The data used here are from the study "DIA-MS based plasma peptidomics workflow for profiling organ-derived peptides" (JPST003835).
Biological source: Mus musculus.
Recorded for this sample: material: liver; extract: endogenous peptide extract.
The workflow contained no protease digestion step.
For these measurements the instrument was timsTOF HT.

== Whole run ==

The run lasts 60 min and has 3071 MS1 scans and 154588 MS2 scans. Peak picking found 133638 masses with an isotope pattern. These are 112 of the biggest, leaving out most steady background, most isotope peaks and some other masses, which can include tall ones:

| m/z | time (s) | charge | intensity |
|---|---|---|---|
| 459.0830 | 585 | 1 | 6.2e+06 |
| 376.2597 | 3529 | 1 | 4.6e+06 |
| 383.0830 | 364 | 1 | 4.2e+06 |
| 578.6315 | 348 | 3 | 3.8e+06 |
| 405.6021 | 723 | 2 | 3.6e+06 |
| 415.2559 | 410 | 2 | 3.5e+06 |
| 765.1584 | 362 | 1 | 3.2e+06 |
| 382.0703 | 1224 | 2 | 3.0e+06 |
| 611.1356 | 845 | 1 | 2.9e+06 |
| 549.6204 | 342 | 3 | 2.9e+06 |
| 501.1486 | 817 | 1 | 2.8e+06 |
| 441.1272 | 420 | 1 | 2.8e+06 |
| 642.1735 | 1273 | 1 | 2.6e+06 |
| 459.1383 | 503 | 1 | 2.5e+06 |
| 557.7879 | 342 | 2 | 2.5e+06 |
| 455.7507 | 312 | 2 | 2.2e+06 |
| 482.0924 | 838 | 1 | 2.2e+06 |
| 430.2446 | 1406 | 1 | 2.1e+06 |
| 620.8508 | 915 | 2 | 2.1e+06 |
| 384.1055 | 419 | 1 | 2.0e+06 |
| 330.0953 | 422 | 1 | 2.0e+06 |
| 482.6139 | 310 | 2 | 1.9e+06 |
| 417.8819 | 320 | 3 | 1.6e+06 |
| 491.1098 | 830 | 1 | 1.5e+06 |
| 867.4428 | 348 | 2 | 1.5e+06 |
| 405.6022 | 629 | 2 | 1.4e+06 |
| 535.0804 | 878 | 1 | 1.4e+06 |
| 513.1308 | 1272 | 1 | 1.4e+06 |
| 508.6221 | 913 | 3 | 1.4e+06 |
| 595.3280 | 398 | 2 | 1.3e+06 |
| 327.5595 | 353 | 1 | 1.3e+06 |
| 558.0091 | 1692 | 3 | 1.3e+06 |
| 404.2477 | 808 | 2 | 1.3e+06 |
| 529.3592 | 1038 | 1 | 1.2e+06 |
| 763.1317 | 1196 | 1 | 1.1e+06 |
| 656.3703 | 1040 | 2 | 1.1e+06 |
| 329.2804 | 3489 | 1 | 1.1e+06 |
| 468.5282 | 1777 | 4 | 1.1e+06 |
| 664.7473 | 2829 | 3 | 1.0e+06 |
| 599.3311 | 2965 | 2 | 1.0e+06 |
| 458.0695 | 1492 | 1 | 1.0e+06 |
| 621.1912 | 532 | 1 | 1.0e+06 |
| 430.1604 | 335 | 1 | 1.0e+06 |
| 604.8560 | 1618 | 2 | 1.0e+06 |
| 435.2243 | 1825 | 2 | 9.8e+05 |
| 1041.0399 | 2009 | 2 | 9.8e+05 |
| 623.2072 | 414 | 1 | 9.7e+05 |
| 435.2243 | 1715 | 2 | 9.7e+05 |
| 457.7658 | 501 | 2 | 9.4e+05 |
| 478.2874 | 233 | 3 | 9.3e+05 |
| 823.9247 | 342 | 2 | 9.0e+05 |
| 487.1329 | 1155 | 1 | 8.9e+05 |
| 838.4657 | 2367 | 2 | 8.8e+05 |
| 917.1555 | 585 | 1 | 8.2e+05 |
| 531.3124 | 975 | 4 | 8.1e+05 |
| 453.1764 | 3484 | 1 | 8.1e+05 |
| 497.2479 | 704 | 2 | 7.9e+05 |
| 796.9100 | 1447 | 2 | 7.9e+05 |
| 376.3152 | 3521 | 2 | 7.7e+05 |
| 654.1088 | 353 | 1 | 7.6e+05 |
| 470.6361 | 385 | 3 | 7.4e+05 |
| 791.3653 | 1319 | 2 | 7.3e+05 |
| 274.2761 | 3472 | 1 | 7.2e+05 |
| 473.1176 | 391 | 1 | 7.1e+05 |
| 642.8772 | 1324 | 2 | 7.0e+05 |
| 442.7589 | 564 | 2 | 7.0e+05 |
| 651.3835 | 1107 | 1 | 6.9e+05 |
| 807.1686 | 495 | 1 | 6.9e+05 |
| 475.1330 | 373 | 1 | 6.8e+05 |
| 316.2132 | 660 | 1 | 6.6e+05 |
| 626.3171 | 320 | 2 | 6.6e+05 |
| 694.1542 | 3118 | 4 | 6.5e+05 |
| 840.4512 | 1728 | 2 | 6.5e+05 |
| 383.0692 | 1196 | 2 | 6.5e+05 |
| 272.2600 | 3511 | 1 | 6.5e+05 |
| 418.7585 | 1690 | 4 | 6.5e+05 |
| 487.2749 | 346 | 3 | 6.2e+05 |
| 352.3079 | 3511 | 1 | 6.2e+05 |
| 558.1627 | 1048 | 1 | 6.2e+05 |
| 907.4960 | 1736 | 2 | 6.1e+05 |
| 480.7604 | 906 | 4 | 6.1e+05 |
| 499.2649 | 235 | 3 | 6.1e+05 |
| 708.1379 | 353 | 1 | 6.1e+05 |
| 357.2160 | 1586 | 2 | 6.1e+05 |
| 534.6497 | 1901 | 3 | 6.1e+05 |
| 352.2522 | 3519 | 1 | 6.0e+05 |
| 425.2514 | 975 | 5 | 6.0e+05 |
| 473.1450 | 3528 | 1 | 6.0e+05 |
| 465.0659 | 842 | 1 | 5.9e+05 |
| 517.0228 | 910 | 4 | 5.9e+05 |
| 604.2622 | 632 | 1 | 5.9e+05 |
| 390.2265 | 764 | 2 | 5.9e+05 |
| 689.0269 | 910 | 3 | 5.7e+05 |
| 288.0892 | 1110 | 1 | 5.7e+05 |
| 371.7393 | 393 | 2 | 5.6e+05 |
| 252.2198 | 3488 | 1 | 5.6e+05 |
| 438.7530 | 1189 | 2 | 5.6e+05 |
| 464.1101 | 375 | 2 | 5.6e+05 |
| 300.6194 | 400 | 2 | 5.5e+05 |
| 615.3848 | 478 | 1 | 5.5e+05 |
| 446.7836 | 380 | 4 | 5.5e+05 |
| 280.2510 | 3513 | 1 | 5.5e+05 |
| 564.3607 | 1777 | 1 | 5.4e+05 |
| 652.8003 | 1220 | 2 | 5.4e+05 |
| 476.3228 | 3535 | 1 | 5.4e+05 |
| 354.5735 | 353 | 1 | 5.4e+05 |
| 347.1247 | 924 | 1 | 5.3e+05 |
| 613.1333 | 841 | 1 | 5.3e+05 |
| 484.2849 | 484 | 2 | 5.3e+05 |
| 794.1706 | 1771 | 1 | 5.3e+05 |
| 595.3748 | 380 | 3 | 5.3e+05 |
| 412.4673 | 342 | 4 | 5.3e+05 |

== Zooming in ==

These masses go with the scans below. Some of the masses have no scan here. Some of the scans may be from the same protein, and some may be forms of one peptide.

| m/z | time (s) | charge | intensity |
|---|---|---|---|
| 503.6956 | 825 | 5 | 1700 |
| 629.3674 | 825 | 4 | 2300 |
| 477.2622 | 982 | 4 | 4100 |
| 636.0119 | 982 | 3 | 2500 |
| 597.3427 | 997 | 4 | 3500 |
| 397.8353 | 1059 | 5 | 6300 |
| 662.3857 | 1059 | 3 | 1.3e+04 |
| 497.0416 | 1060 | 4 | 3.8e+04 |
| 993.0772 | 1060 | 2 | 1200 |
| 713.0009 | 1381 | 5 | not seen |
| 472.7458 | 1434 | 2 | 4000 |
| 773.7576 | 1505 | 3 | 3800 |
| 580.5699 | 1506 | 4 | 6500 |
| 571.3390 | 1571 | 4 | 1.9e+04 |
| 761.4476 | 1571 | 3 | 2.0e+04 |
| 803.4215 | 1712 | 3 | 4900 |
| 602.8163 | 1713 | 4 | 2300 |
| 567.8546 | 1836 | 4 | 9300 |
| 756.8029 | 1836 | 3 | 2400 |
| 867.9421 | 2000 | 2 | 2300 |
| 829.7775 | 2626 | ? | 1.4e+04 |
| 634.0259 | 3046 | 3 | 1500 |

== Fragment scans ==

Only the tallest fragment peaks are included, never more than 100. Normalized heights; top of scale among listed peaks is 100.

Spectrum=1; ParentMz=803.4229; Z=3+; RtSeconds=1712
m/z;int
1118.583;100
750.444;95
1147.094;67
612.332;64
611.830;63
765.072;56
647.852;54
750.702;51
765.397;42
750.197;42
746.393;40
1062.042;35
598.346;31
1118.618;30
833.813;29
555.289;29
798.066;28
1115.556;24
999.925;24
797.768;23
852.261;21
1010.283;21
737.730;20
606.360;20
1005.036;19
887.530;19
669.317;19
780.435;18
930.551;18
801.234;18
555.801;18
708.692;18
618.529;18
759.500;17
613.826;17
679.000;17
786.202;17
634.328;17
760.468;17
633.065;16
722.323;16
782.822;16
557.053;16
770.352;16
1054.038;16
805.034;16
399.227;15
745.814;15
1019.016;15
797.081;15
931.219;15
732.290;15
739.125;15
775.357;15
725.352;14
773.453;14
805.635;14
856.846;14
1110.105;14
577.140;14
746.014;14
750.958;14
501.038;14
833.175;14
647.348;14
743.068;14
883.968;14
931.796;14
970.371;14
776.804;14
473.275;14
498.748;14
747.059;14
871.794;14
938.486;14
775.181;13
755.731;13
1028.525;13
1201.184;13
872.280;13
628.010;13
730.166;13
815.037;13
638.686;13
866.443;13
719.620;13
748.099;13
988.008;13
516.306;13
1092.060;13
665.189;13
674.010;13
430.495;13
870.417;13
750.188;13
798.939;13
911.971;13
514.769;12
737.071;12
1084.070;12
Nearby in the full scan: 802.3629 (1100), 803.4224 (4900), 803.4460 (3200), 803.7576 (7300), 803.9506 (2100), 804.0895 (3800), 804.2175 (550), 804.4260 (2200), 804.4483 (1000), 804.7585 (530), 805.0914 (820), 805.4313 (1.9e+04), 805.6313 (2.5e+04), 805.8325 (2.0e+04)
Assigned peaks: y9 = 1028.525, y9++ = 514.769, y10 = 1115.556, b9++ = 498.748, b10++ = 555.289, b11++ = 611.830, b12++ = 647.348, b19++ = 1062.042, b20++ = 1118.583, b21++ = 1147.094, b11++ isotope = 612.332
Call: NKPREDGAQLLASQEKELDLGP
Confidence in the match: very likely, 90%

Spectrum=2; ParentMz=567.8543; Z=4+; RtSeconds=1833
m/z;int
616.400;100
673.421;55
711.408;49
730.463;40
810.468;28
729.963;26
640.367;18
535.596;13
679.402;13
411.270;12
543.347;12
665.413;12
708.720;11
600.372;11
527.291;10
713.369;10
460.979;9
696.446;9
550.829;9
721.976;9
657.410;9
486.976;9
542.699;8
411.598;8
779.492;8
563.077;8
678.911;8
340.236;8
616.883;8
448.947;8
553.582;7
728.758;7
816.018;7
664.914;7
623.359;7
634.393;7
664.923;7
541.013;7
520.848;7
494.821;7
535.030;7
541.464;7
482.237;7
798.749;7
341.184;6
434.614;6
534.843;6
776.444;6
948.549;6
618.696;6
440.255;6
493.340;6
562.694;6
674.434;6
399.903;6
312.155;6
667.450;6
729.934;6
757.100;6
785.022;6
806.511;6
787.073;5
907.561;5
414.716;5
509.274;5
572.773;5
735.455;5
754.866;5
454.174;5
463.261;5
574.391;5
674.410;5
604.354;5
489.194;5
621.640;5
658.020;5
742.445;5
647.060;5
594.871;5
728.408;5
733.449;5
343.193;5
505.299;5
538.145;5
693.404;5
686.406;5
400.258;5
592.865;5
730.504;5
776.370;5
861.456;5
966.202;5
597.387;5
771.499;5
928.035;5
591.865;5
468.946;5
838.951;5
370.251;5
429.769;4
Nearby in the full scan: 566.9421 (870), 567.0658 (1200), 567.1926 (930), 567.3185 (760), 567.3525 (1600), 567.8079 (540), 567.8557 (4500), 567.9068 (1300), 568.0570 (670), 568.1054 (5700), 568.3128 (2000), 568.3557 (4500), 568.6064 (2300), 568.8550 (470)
Assigned peaks: y5 = 574.391, y6 = 730.504, y10++ = 616.400, y10+++ = 411.270, y11++ = 673.421, y12++ = 729.963, y12+++ = 486.976, y13++ = 779.492, b3 = 341.184, b4 = 440.255, b5 = 527.291, b6 = 640.367, b7 = 711.408, b8 = 810.468, y11-NH3++ = 664.914, y14-NH3++ = 806.511, b5-H2O = 509.274, b7-H2O = 693.404, y12++ isotope = 730.463
Call: DPKVSLAVLNPYIKRTVKVK
Confidence in the match: near certain, 99%

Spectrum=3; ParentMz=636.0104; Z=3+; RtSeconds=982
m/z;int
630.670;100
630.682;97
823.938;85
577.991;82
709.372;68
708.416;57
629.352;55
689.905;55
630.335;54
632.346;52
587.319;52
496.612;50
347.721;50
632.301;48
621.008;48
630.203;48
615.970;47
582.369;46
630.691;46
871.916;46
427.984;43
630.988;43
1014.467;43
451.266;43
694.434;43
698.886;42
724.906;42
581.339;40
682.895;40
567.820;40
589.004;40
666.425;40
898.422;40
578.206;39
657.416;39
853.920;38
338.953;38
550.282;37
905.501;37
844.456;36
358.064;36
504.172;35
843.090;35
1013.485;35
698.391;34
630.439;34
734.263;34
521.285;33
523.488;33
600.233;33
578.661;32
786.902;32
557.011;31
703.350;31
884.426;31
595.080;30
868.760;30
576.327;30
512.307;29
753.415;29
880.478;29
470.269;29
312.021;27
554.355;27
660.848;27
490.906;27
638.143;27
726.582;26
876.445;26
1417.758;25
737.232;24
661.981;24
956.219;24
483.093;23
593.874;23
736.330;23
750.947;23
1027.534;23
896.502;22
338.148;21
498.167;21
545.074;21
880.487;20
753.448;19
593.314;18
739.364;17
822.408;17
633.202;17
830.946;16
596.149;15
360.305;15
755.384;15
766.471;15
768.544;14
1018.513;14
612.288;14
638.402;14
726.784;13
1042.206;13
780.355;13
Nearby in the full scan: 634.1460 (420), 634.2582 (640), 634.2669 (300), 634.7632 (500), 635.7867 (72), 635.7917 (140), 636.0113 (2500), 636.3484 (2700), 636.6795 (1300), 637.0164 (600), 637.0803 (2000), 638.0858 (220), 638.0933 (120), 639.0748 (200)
Assigned peaks: y6 = 755.384, y7 = 884.426, y8 = 1013.485, y15+++ = 593.314, b5 = 581.339, b6 = 694.434, b6++ = 347.721, b10++ = 576.327, b12++ = 698.391, b14++ = 823.938, b15++ = 880.478, b10-NH3++ = 567.820, precursor-NH3+++ = 630.335, precursor-NH3+++ isotope = 630.670
Call: KTTHLIAKEEMIHNLQ
Confidence in the match: very likely, 90%

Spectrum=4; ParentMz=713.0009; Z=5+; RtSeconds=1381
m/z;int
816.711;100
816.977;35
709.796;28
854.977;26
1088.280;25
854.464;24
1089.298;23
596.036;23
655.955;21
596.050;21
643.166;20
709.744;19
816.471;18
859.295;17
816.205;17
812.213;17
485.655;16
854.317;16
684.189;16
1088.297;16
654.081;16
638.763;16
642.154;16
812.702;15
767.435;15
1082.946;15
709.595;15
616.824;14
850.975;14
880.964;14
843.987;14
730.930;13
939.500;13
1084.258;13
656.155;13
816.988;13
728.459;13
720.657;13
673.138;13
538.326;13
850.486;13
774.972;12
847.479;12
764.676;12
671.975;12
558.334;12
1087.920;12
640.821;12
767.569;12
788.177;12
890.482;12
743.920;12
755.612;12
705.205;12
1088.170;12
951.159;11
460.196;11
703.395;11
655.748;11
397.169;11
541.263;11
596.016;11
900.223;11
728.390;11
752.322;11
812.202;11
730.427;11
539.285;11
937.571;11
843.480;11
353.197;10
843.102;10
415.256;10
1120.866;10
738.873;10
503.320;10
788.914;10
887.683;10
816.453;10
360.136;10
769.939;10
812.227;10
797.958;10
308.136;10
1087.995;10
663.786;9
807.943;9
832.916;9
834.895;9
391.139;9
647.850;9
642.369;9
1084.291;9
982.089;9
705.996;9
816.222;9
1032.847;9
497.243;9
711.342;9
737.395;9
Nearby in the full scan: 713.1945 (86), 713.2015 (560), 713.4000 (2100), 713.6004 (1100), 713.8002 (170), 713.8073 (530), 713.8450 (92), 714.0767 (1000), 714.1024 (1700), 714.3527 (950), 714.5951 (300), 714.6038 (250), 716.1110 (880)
Assigned peaks: no ion series assigned
Call: no reliable match

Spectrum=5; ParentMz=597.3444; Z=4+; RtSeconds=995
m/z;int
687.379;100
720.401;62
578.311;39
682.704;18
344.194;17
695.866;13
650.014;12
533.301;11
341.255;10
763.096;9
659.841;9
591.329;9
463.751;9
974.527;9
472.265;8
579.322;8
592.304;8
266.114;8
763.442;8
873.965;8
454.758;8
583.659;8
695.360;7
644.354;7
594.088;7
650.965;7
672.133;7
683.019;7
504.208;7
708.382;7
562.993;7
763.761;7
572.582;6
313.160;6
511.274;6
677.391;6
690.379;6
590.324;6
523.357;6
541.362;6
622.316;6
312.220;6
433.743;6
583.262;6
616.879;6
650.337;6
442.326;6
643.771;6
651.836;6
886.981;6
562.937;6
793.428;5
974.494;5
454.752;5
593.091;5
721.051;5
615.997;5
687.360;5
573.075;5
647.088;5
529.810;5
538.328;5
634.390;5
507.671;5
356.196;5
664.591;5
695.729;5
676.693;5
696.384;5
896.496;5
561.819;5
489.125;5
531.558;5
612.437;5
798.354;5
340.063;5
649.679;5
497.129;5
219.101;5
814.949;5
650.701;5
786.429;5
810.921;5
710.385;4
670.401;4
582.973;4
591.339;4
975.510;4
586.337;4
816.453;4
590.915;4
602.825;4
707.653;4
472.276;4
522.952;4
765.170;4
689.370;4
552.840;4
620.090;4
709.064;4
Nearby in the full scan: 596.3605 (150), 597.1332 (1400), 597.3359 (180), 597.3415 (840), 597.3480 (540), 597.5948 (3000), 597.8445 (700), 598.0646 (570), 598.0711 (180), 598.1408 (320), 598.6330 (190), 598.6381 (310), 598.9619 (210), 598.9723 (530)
Assigned peaks: y5 = 533.301, y6 = 590.324, y7 = 687.379, y7++ = 344.194, y9++ = 472.265, y11++ = 578.311, y12++ = 659.841, y13++ = 695.360, y16++ = 873.965, y16+++ = 582.973, y17+++ = 615.997, y18+++ = 649.679, y19+++ = 682.704, y20+++ = 720.401, y21+++ = 763.096, b3 = 341.255, b5 = 541.362, b14++ = 786.429, y9-NH3++ = 463.751, b5-H2O = 523.357, precursor-NH3++++ = 593.091, int. YPDQ = 504.208
Call: VKIVTVKTQAYPDQKPGTSGLR
Confidence in the match: near certain, 99%

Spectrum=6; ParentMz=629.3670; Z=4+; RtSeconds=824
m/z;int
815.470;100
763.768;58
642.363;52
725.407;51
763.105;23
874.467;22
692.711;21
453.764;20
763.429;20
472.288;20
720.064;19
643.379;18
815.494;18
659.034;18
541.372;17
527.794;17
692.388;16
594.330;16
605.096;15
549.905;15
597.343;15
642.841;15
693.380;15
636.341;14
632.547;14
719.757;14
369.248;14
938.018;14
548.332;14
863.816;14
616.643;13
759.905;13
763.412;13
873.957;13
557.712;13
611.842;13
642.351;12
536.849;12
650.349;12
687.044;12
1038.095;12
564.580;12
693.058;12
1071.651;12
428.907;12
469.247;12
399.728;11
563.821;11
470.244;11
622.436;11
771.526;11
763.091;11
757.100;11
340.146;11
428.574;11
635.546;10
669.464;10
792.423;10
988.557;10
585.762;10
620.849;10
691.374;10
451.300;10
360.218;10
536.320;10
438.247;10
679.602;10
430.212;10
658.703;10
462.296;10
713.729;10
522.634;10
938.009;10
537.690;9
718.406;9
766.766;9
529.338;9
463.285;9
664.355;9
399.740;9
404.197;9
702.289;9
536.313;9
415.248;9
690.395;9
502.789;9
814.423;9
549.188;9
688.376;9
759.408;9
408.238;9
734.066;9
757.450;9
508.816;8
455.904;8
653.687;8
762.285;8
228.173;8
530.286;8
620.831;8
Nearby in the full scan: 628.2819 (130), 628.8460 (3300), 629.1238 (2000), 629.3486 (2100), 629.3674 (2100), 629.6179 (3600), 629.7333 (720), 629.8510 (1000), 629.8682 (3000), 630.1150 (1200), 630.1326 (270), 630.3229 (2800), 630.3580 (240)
Relative to scan 5, this peptide measures about 128.09 Da heavier. Shared peaks include scan 5's b5. Shifted by that mass, divided by the ion's charge: scan 5's y6 to 718.406 (y7 here), y7 to 815.470 (y8 here), y7++ to 408.238 (y8++ here), y9++ to 536.320 (y10++ here), y11++ to 642.351 (y12++ here).
Assigned peaks: y7 = 718.406, y8 = 815.470, y8++ = 408.238, y9++ = 472.288, y10++ = 536.320, y12++ = 642.351, y12+++ = 428.574, y14++ = 759.408, y16++ = 873.957, y17++ = 938.009, y18+++ = 658.703, y19+++ = 692.388, y20+++ = 725.407, y21+++ = 763.091, b2 = 228.173, b5 = 541.372, y6-H2O = 643.379, y8-NH3++ = 399.728, y9-H2O++ = 463.285, y10-NH3++ = 527.794, y15-H2O++ = 814.423, b6-H2O = 622.436, y12+++ isotope = 428.907, y18+++ isotope = 659.034, y14++ isotope = 759.905, y21+++ isotope = 763.429
Call: VKIVTVKTQAYPDQKPGTSGLRK
Confidence in the match: near certain, 99%

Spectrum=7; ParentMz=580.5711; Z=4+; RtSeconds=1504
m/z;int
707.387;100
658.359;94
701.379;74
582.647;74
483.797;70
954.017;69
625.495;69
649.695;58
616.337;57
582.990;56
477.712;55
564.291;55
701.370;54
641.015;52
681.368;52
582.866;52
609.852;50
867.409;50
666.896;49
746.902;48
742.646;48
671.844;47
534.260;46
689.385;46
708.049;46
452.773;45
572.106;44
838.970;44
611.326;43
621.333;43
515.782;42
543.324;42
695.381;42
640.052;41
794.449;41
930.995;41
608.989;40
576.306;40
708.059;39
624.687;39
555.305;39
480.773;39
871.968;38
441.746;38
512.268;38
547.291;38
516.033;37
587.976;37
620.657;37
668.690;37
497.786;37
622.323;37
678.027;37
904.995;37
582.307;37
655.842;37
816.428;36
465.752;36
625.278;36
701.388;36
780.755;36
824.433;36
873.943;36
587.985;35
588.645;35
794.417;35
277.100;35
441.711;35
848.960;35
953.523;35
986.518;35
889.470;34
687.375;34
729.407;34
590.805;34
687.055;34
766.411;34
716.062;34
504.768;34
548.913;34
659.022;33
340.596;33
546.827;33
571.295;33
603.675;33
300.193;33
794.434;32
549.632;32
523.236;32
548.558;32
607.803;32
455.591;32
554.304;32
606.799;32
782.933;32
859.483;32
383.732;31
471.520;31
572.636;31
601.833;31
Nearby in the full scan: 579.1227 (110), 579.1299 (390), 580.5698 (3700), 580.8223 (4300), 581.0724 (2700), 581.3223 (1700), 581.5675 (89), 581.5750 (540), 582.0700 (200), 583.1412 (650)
Assigned peaks: y9++ = 571.295, y10++ = 606.799, y15++ = 889.470, y16++ = 953.523, b3 = 300.193, b9++ = 497.786, b14++ = 782.933, b16++ = 904.995, b16+++ = 603.675, b18+++ = 687.375, y7-NH3 = 867.409, precursor-NH3++++ = 576.306, y16++ isotope = 954.017
Call: SLVNKTTHLIAKEEMIHNLQ
Confidence in the match: very likely, 90%

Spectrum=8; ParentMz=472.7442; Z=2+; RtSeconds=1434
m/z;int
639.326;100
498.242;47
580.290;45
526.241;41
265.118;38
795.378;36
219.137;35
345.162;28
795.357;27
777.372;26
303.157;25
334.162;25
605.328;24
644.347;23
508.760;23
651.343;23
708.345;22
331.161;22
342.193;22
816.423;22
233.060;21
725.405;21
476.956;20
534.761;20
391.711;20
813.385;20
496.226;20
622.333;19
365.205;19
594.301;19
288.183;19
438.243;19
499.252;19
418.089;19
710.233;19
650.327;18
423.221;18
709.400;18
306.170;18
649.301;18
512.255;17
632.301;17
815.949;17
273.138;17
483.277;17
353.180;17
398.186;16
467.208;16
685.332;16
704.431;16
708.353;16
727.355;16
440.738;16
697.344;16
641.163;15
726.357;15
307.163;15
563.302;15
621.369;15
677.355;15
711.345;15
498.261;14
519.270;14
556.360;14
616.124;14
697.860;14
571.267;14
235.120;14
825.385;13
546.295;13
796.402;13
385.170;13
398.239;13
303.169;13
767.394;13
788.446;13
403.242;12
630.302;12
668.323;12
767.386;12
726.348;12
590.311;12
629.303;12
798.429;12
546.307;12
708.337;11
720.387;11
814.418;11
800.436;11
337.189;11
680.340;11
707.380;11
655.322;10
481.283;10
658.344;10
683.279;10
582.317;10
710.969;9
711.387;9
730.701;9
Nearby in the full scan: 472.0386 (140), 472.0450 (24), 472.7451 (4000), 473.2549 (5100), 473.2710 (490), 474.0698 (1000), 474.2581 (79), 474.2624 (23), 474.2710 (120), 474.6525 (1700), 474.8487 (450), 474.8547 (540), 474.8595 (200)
Assigned peaks: y2 = 219.137, y3 = 306.170, y5 = 582.317, y7 = 816.423, b5 = 526.241, b6 = 639.326, b7 = 726.357, b8 = 813.385, y7-H2O = 798.429, b4-H2O = 345.162, b7-H2O = 708.345, b8-H2O = 795.378, b8-H2O++ = 398.186, int. PHYLSS = 685.332
Call: GAPHYLSSL
Confidence in the match: near certain, 99%

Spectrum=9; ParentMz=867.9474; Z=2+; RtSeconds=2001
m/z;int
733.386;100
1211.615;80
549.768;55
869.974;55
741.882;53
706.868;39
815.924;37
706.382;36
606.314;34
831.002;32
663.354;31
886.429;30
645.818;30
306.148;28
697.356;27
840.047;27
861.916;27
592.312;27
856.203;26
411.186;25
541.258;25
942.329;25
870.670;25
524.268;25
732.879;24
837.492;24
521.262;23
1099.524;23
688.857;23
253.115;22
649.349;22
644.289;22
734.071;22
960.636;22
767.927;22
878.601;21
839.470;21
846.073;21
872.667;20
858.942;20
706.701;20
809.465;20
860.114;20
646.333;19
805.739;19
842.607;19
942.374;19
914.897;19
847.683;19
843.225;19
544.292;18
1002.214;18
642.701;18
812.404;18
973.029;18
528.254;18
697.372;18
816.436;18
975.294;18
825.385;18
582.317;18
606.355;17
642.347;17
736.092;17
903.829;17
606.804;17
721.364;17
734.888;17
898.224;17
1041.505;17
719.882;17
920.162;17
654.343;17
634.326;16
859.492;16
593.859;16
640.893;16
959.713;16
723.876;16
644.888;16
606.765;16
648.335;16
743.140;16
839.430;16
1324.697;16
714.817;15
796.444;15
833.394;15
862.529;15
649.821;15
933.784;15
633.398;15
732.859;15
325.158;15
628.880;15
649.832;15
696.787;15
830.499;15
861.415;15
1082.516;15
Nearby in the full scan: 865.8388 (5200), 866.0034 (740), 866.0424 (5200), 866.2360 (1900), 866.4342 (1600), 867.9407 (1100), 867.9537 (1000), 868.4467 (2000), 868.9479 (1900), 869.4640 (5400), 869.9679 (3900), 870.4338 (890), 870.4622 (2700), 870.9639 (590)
Assigned peaks: y2 = 253.115, y4 = 411.186, y5 = 524.268, b5 = 528.254, b8 = 812.404, b10 = 1041.505, b10++ = 521.262, b11++ = 549.768, b12 = 1211.615, b12++ = 606.314, b13 = 1324.697, b14++ = 706.382, b15++ = 741.882, y3-H2O = 306.148, b11-NH3++ = 541.258, b13-NH3++ = 654.343, b14-H2O++ = 697.356, b15-H2O++ = 732.879, b15-NH3++ = 733.386, precursor-H2O++ = 858.942
Call: AENGRLGNTQGIISAFS
Confidence in the match: near certain, 99%

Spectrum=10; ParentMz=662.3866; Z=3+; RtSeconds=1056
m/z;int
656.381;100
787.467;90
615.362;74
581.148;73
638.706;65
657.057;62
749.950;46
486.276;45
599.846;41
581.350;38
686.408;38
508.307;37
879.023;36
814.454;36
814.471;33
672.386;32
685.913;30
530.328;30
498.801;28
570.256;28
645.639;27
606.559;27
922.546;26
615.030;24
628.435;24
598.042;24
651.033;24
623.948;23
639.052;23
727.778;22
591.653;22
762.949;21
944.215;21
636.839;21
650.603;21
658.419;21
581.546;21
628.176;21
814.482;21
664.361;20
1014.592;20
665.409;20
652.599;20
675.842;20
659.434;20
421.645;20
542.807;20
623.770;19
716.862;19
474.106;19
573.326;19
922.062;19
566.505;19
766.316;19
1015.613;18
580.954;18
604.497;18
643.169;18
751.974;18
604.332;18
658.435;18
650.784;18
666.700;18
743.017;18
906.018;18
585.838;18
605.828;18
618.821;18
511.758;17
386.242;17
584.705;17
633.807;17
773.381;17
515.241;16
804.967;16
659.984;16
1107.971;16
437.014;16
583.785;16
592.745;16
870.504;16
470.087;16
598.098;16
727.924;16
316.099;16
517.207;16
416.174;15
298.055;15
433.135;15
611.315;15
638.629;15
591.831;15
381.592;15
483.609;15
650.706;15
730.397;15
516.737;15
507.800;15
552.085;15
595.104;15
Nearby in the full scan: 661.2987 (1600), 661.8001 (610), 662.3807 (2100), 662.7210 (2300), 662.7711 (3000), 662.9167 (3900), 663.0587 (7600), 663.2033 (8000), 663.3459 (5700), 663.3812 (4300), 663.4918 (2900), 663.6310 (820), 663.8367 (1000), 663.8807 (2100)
Assigned peaks: y4 = 530.328, y5 = 658.419, y6 = 787.467, y8 = 1014.592, y8++ = 507.800, y12++ = 749.950, y13++ = 814.471, y16+++ = 638.706, b9++ = 486.276, b11++ = 599.846, b12++ = 664.361, b16++ = 906.018, y8-H2O++ = 498.801, precursor-H2O+++ = 656.381, int. KEK = 386.242
Call: AASKEKKLDQVEKELLR
Confidence in the match: near certain, 99%

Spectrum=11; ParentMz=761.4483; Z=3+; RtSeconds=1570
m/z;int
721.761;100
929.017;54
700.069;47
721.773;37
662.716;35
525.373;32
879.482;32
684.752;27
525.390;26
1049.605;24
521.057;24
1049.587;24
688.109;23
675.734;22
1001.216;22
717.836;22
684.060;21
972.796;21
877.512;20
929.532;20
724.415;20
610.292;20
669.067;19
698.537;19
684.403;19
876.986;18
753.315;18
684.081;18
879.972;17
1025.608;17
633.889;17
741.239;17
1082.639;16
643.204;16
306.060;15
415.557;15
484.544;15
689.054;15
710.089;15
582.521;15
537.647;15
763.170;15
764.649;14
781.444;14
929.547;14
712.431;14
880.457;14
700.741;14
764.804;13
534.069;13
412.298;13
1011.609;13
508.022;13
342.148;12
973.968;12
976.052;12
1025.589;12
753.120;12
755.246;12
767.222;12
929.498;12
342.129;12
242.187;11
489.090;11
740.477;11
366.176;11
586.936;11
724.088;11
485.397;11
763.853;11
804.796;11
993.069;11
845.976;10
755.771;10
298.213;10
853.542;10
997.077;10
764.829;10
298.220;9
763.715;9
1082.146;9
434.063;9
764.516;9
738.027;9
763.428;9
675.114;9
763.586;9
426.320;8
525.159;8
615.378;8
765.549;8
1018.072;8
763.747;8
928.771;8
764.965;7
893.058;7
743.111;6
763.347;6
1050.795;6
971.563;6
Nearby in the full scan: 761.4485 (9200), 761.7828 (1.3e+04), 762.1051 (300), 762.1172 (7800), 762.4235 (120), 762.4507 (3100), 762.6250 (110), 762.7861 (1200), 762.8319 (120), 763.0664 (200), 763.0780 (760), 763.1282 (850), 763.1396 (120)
Assigned peaks: y16++ = 879.482, y17++ = 929.017, y18++ = 993.069, y19++ = 1049.605, y19+++ = 700.069, b3 = 298.213, b5 = 525.373, b7 = 740.477, b8 = 853.542, b11++ = 633.889, b12++ = 684.403, b18++ = 976.052, b19++ = 1025.589, b20++ = 1082.146, y14-NH3++ = 763.428, precursor-NH3+++ = 755.771, b20++ isotope = 1082.639
Call: IALKVSQLQERTGRTAPTVIT
Confidence in the match: near certain, 99%

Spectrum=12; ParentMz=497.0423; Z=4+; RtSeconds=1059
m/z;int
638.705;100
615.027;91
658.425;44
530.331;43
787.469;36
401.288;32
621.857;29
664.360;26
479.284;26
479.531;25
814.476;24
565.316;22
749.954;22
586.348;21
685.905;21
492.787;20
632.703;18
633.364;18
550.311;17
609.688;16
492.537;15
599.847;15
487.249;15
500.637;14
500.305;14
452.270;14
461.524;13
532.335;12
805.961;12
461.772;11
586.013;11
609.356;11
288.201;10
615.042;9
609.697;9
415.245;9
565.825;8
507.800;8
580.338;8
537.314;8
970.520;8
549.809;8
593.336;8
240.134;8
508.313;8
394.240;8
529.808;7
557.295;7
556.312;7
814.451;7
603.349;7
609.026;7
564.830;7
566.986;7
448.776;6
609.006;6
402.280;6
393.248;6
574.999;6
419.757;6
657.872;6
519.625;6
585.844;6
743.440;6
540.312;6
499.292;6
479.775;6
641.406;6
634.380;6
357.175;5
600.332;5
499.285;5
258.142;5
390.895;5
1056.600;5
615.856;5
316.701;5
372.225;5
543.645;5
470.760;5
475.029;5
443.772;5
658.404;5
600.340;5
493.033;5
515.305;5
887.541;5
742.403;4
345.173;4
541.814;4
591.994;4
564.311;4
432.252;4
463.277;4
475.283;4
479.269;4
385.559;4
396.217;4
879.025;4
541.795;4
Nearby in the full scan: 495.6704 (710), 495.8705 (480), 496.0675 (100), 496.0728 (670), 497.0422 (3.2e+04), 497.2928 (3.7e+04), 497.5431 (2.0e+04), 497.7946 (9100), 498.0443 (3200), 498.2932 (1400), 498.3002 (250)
Same neutral mass as scan 10, in a different charge state and at about the same time. The peaks in common include that scan's b12++, y4, y5, y6, y8++, y12++, y13++ and y16+++.
Assigned peaks: y2 = 288.201, y3 = 401.288, y4 = 530.331, y5 = 658.425, y6 = 787.469, y6++ = 394.240, y7++ = 443.772, y8++ = 507.800, y9++ = 565.316, y10++ = 621.857, y11++ = 685.905, y12++ = 749.954, y12+++ = 500.305, y13++ = 814.476, y14+++ = 586.013, y15+++ = 615.027, y15++++ = 461.524, y16+++ = 638.705, y16++++ = 479.284, b5 = 487.249, b7 = 743.440, b7++ = 372.225, b10++ = 550.311, b11++ = 599.847, b12++ = 664.360, y5-NH3 = 641.406, y8-NH3++ = 499.285, y9-H2O++ = 556.312, y13-NH3++ = 805.961, b8-H2O++ = 419.757, b10-NH3++ = 541.795, precursor-H2O++++ = 492.537, precursor-NH3++++ = 492.787, int. LDQ = 357.175, y15++++ isotope = 461.772, y16++++ isotope = 479.531, precursor-NH3++++ isotope = 493.033, y12+++ isotope = 500.637, y14+++ isotope = 586.348
Call: AASKEKKLDQVEKELLR
Confidence in the match: near certain, 99%

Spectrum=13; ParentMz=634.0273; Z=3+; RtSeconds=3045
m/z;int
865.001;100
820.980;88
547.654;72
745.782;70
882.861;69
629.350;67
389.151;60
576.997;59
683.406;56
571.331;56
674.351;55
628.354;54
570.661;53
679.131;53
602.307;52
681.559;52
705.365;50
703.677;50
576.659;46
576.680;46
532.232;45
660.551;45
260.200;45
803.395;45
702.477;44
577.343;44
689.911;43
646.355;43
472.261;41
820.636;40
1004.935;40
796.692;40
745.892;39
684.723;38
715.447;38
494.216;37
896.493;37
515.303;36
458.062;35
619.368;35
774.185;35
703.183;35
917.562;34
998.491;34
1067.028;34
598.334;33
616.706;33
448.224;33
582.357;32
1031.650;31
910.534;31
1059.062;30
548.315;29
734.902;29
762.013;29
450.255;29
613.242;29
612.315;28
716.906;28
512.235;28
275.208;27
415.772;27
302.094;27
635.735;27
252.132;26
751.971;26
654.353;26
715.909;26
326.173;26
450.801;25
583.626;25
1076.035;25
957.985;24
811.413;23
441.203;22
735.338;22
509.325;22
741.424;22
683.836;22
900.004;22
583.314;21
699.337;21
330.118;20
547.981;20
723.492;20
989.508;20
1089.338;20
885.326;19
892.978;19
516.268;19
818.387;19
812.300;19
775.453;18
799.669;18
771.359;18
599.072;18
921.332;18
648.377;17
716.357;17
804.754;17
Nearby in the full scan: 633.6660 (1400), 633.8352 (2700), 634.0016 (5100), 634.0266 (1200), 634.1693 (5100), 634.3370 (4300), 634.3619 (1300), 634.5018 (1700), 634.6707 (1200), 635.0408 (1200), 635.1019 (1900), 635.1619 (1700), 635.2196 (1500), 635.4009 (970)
Assigned peaks: y2 = 260.200, y7++ = 415.772, y8 = 917.562, y13++ = 715.909, y15++ = 820.980, y15+++ = 547.654, y17++ = 900.004, b8 = 771.359, precursor-NH3+++ = 628.354
Call: TASPLDDAVLSELKTVLK
Confidence in the match: very likely, 90%

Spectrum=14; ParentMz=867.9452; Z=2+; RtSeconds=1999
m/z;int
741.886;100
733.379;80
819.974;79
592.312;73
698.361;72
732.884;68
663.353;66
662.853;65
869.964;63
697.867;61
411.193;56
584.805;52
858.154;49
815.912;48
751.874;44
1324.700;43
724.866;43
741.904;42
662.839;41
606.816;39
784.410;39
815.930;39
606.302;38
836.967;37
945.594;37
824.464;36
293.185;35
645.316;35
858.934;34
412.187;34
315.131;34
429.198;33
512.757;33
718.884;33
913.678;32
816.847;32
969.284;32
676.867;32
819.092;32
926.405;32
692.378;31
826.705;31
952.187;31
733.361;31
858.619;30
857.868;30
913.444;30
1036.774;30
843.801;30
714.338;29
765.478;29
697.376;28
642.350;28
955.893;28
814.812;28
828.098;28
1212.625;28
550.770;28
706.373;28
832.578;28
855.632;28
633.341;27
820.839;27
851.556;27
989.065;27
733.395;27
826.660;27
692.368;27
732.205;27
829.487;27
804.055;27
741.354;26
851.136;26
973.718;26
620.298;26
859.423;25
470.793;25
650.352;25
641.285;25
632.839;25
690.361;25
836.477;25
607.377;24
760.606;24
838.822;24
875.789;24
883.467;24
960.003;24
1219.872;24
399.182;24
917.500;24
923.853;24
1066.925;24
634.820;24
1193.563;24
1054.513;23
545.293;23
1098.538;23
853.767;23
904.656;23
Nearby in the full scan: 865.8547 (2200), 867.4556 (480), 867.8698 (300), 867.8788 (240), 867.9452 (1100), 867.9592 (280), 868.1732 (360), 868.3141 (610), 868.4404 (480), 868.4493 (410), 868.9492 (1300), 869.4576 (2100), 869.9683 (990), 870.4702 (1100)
Same precursor as scan 9 and at about the same time. Recurring here: scan 9's b12++, b13, b14++, b15++ and y4.
Assigned peaks: y4 = 411.193, b3 = 315.131, b7 = 698.361, b9 = 913.444, b11 = 1098.538, b12++ = 606.302, b13 = 1324.700, b13++ = 662.853, b14++ = 706.373, b15++ = 741.886, b14-H2O++ = 697.376, b14-NH3++ = 697.867, b15-H2O++ = 732.884, b15-NH3++ = 733.379, precursor-H2O++ = 858.934, precursor-NH3++ = 859.423, b13++ isotope = 663.353
Call: AENGRLGNTQGIISAFS
Confidence in the match: near certain, 99%

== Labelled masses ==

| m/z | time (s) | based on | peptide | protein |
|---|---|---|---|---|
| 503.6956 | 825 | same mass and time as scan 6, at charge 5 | VKIVTVKTQAYPDQKPGTSGLRK | Pgm1 |
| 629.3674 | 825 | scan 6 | VKIVTVKTQAYPDQKPGTSGLRK | Pgm1 |
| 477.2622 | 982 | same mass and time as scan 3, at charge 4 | KTTHLIAKEEMIHNLQ | Psmd12 |
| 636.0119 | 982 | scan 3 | KTTHLIAKEEMIHNLQ | Psmd12 |
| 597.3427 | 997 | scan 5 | VKIVTVKTQAYPDQKPGTSGLR | Pgm1 |
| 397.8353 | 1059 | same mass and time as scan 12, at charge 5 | AASKEKKLDQVEKELLR | Atp5po |
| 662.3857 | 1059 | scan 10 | AASKEKKLDQVEKELLR | Atp5po |
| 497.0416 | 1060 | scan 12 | AASKEKKLDQVEKELLR | Atp5po |
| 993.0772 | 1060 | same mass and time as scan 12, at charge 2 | AASKEKKLDQVEKELLR | Atp5po |
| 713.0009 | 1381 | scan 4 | unlabelled | - |
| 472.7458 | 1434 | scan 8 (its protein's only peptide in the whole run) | GAPHYLSSL | Pafah2 (rests on one peptide) |
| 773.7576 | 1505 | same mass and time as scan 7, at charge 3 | SLVNKTTHLIAKEEMIHNLQ | Psmd12 |
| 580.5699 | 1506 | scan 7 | SLVNKTTHLIAKEEMIHNLQ | Psmd12 |
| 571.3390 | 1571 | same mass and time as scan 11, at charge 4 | IALKVSQLQERTGRTAPTVIT | Pgm1 |
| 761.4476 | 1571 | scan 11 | IALKVSQLQERTGRTAPTVIT | Pgm1 |
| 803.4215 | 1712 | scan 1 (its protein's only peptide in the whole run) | NKPREDGAQLLASQEKELDLGP | Mrps30 (rests on one peptide) |
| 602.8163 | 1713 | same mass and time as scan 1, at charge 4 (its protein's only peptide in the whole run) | NKPREDGAQLLASQEKELDLGP | Mrps30 (rests on one peptide) |
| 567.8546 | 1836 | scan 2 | DPKVSLAVLNPYIKRTVKVK | Atp5po |
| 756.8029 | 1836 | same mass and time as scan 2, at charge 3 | DPKVSLAVLNPYIKRTVKVK | Atp5po |
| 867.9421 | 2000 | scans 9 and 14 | AENGRLGNTQGIISAFS | Atp5po |
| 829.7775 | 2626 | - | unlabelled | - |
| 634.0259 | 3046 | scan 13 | TASPLDDAVLSELKTVLK | Atp5po |

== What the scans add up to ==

- Scans 2, 9, 10, 12, 13 and 14: 4 peptides of ATP synthase peripheral stalk subunit OSCP, mitochondrial (Atp5po, Q9DB20). These scans cover residues 48-64, 71-90, 113-129 and 145-162 of its 213 residues.
- Scans 3 and 7: 2 peptides of 26S proteasome non-ATPase regulatory subunit 12 (Psmd12, Q9D8W5). These scans cover residues 437-456 of its 456 residues.
- Scans 5, 6 and 11: 3 peptides of Phosphoglucomutase-1 (Pgm1, Q9D0F9). These scans cover residues 2-24 and 542-562 of its 562 residues.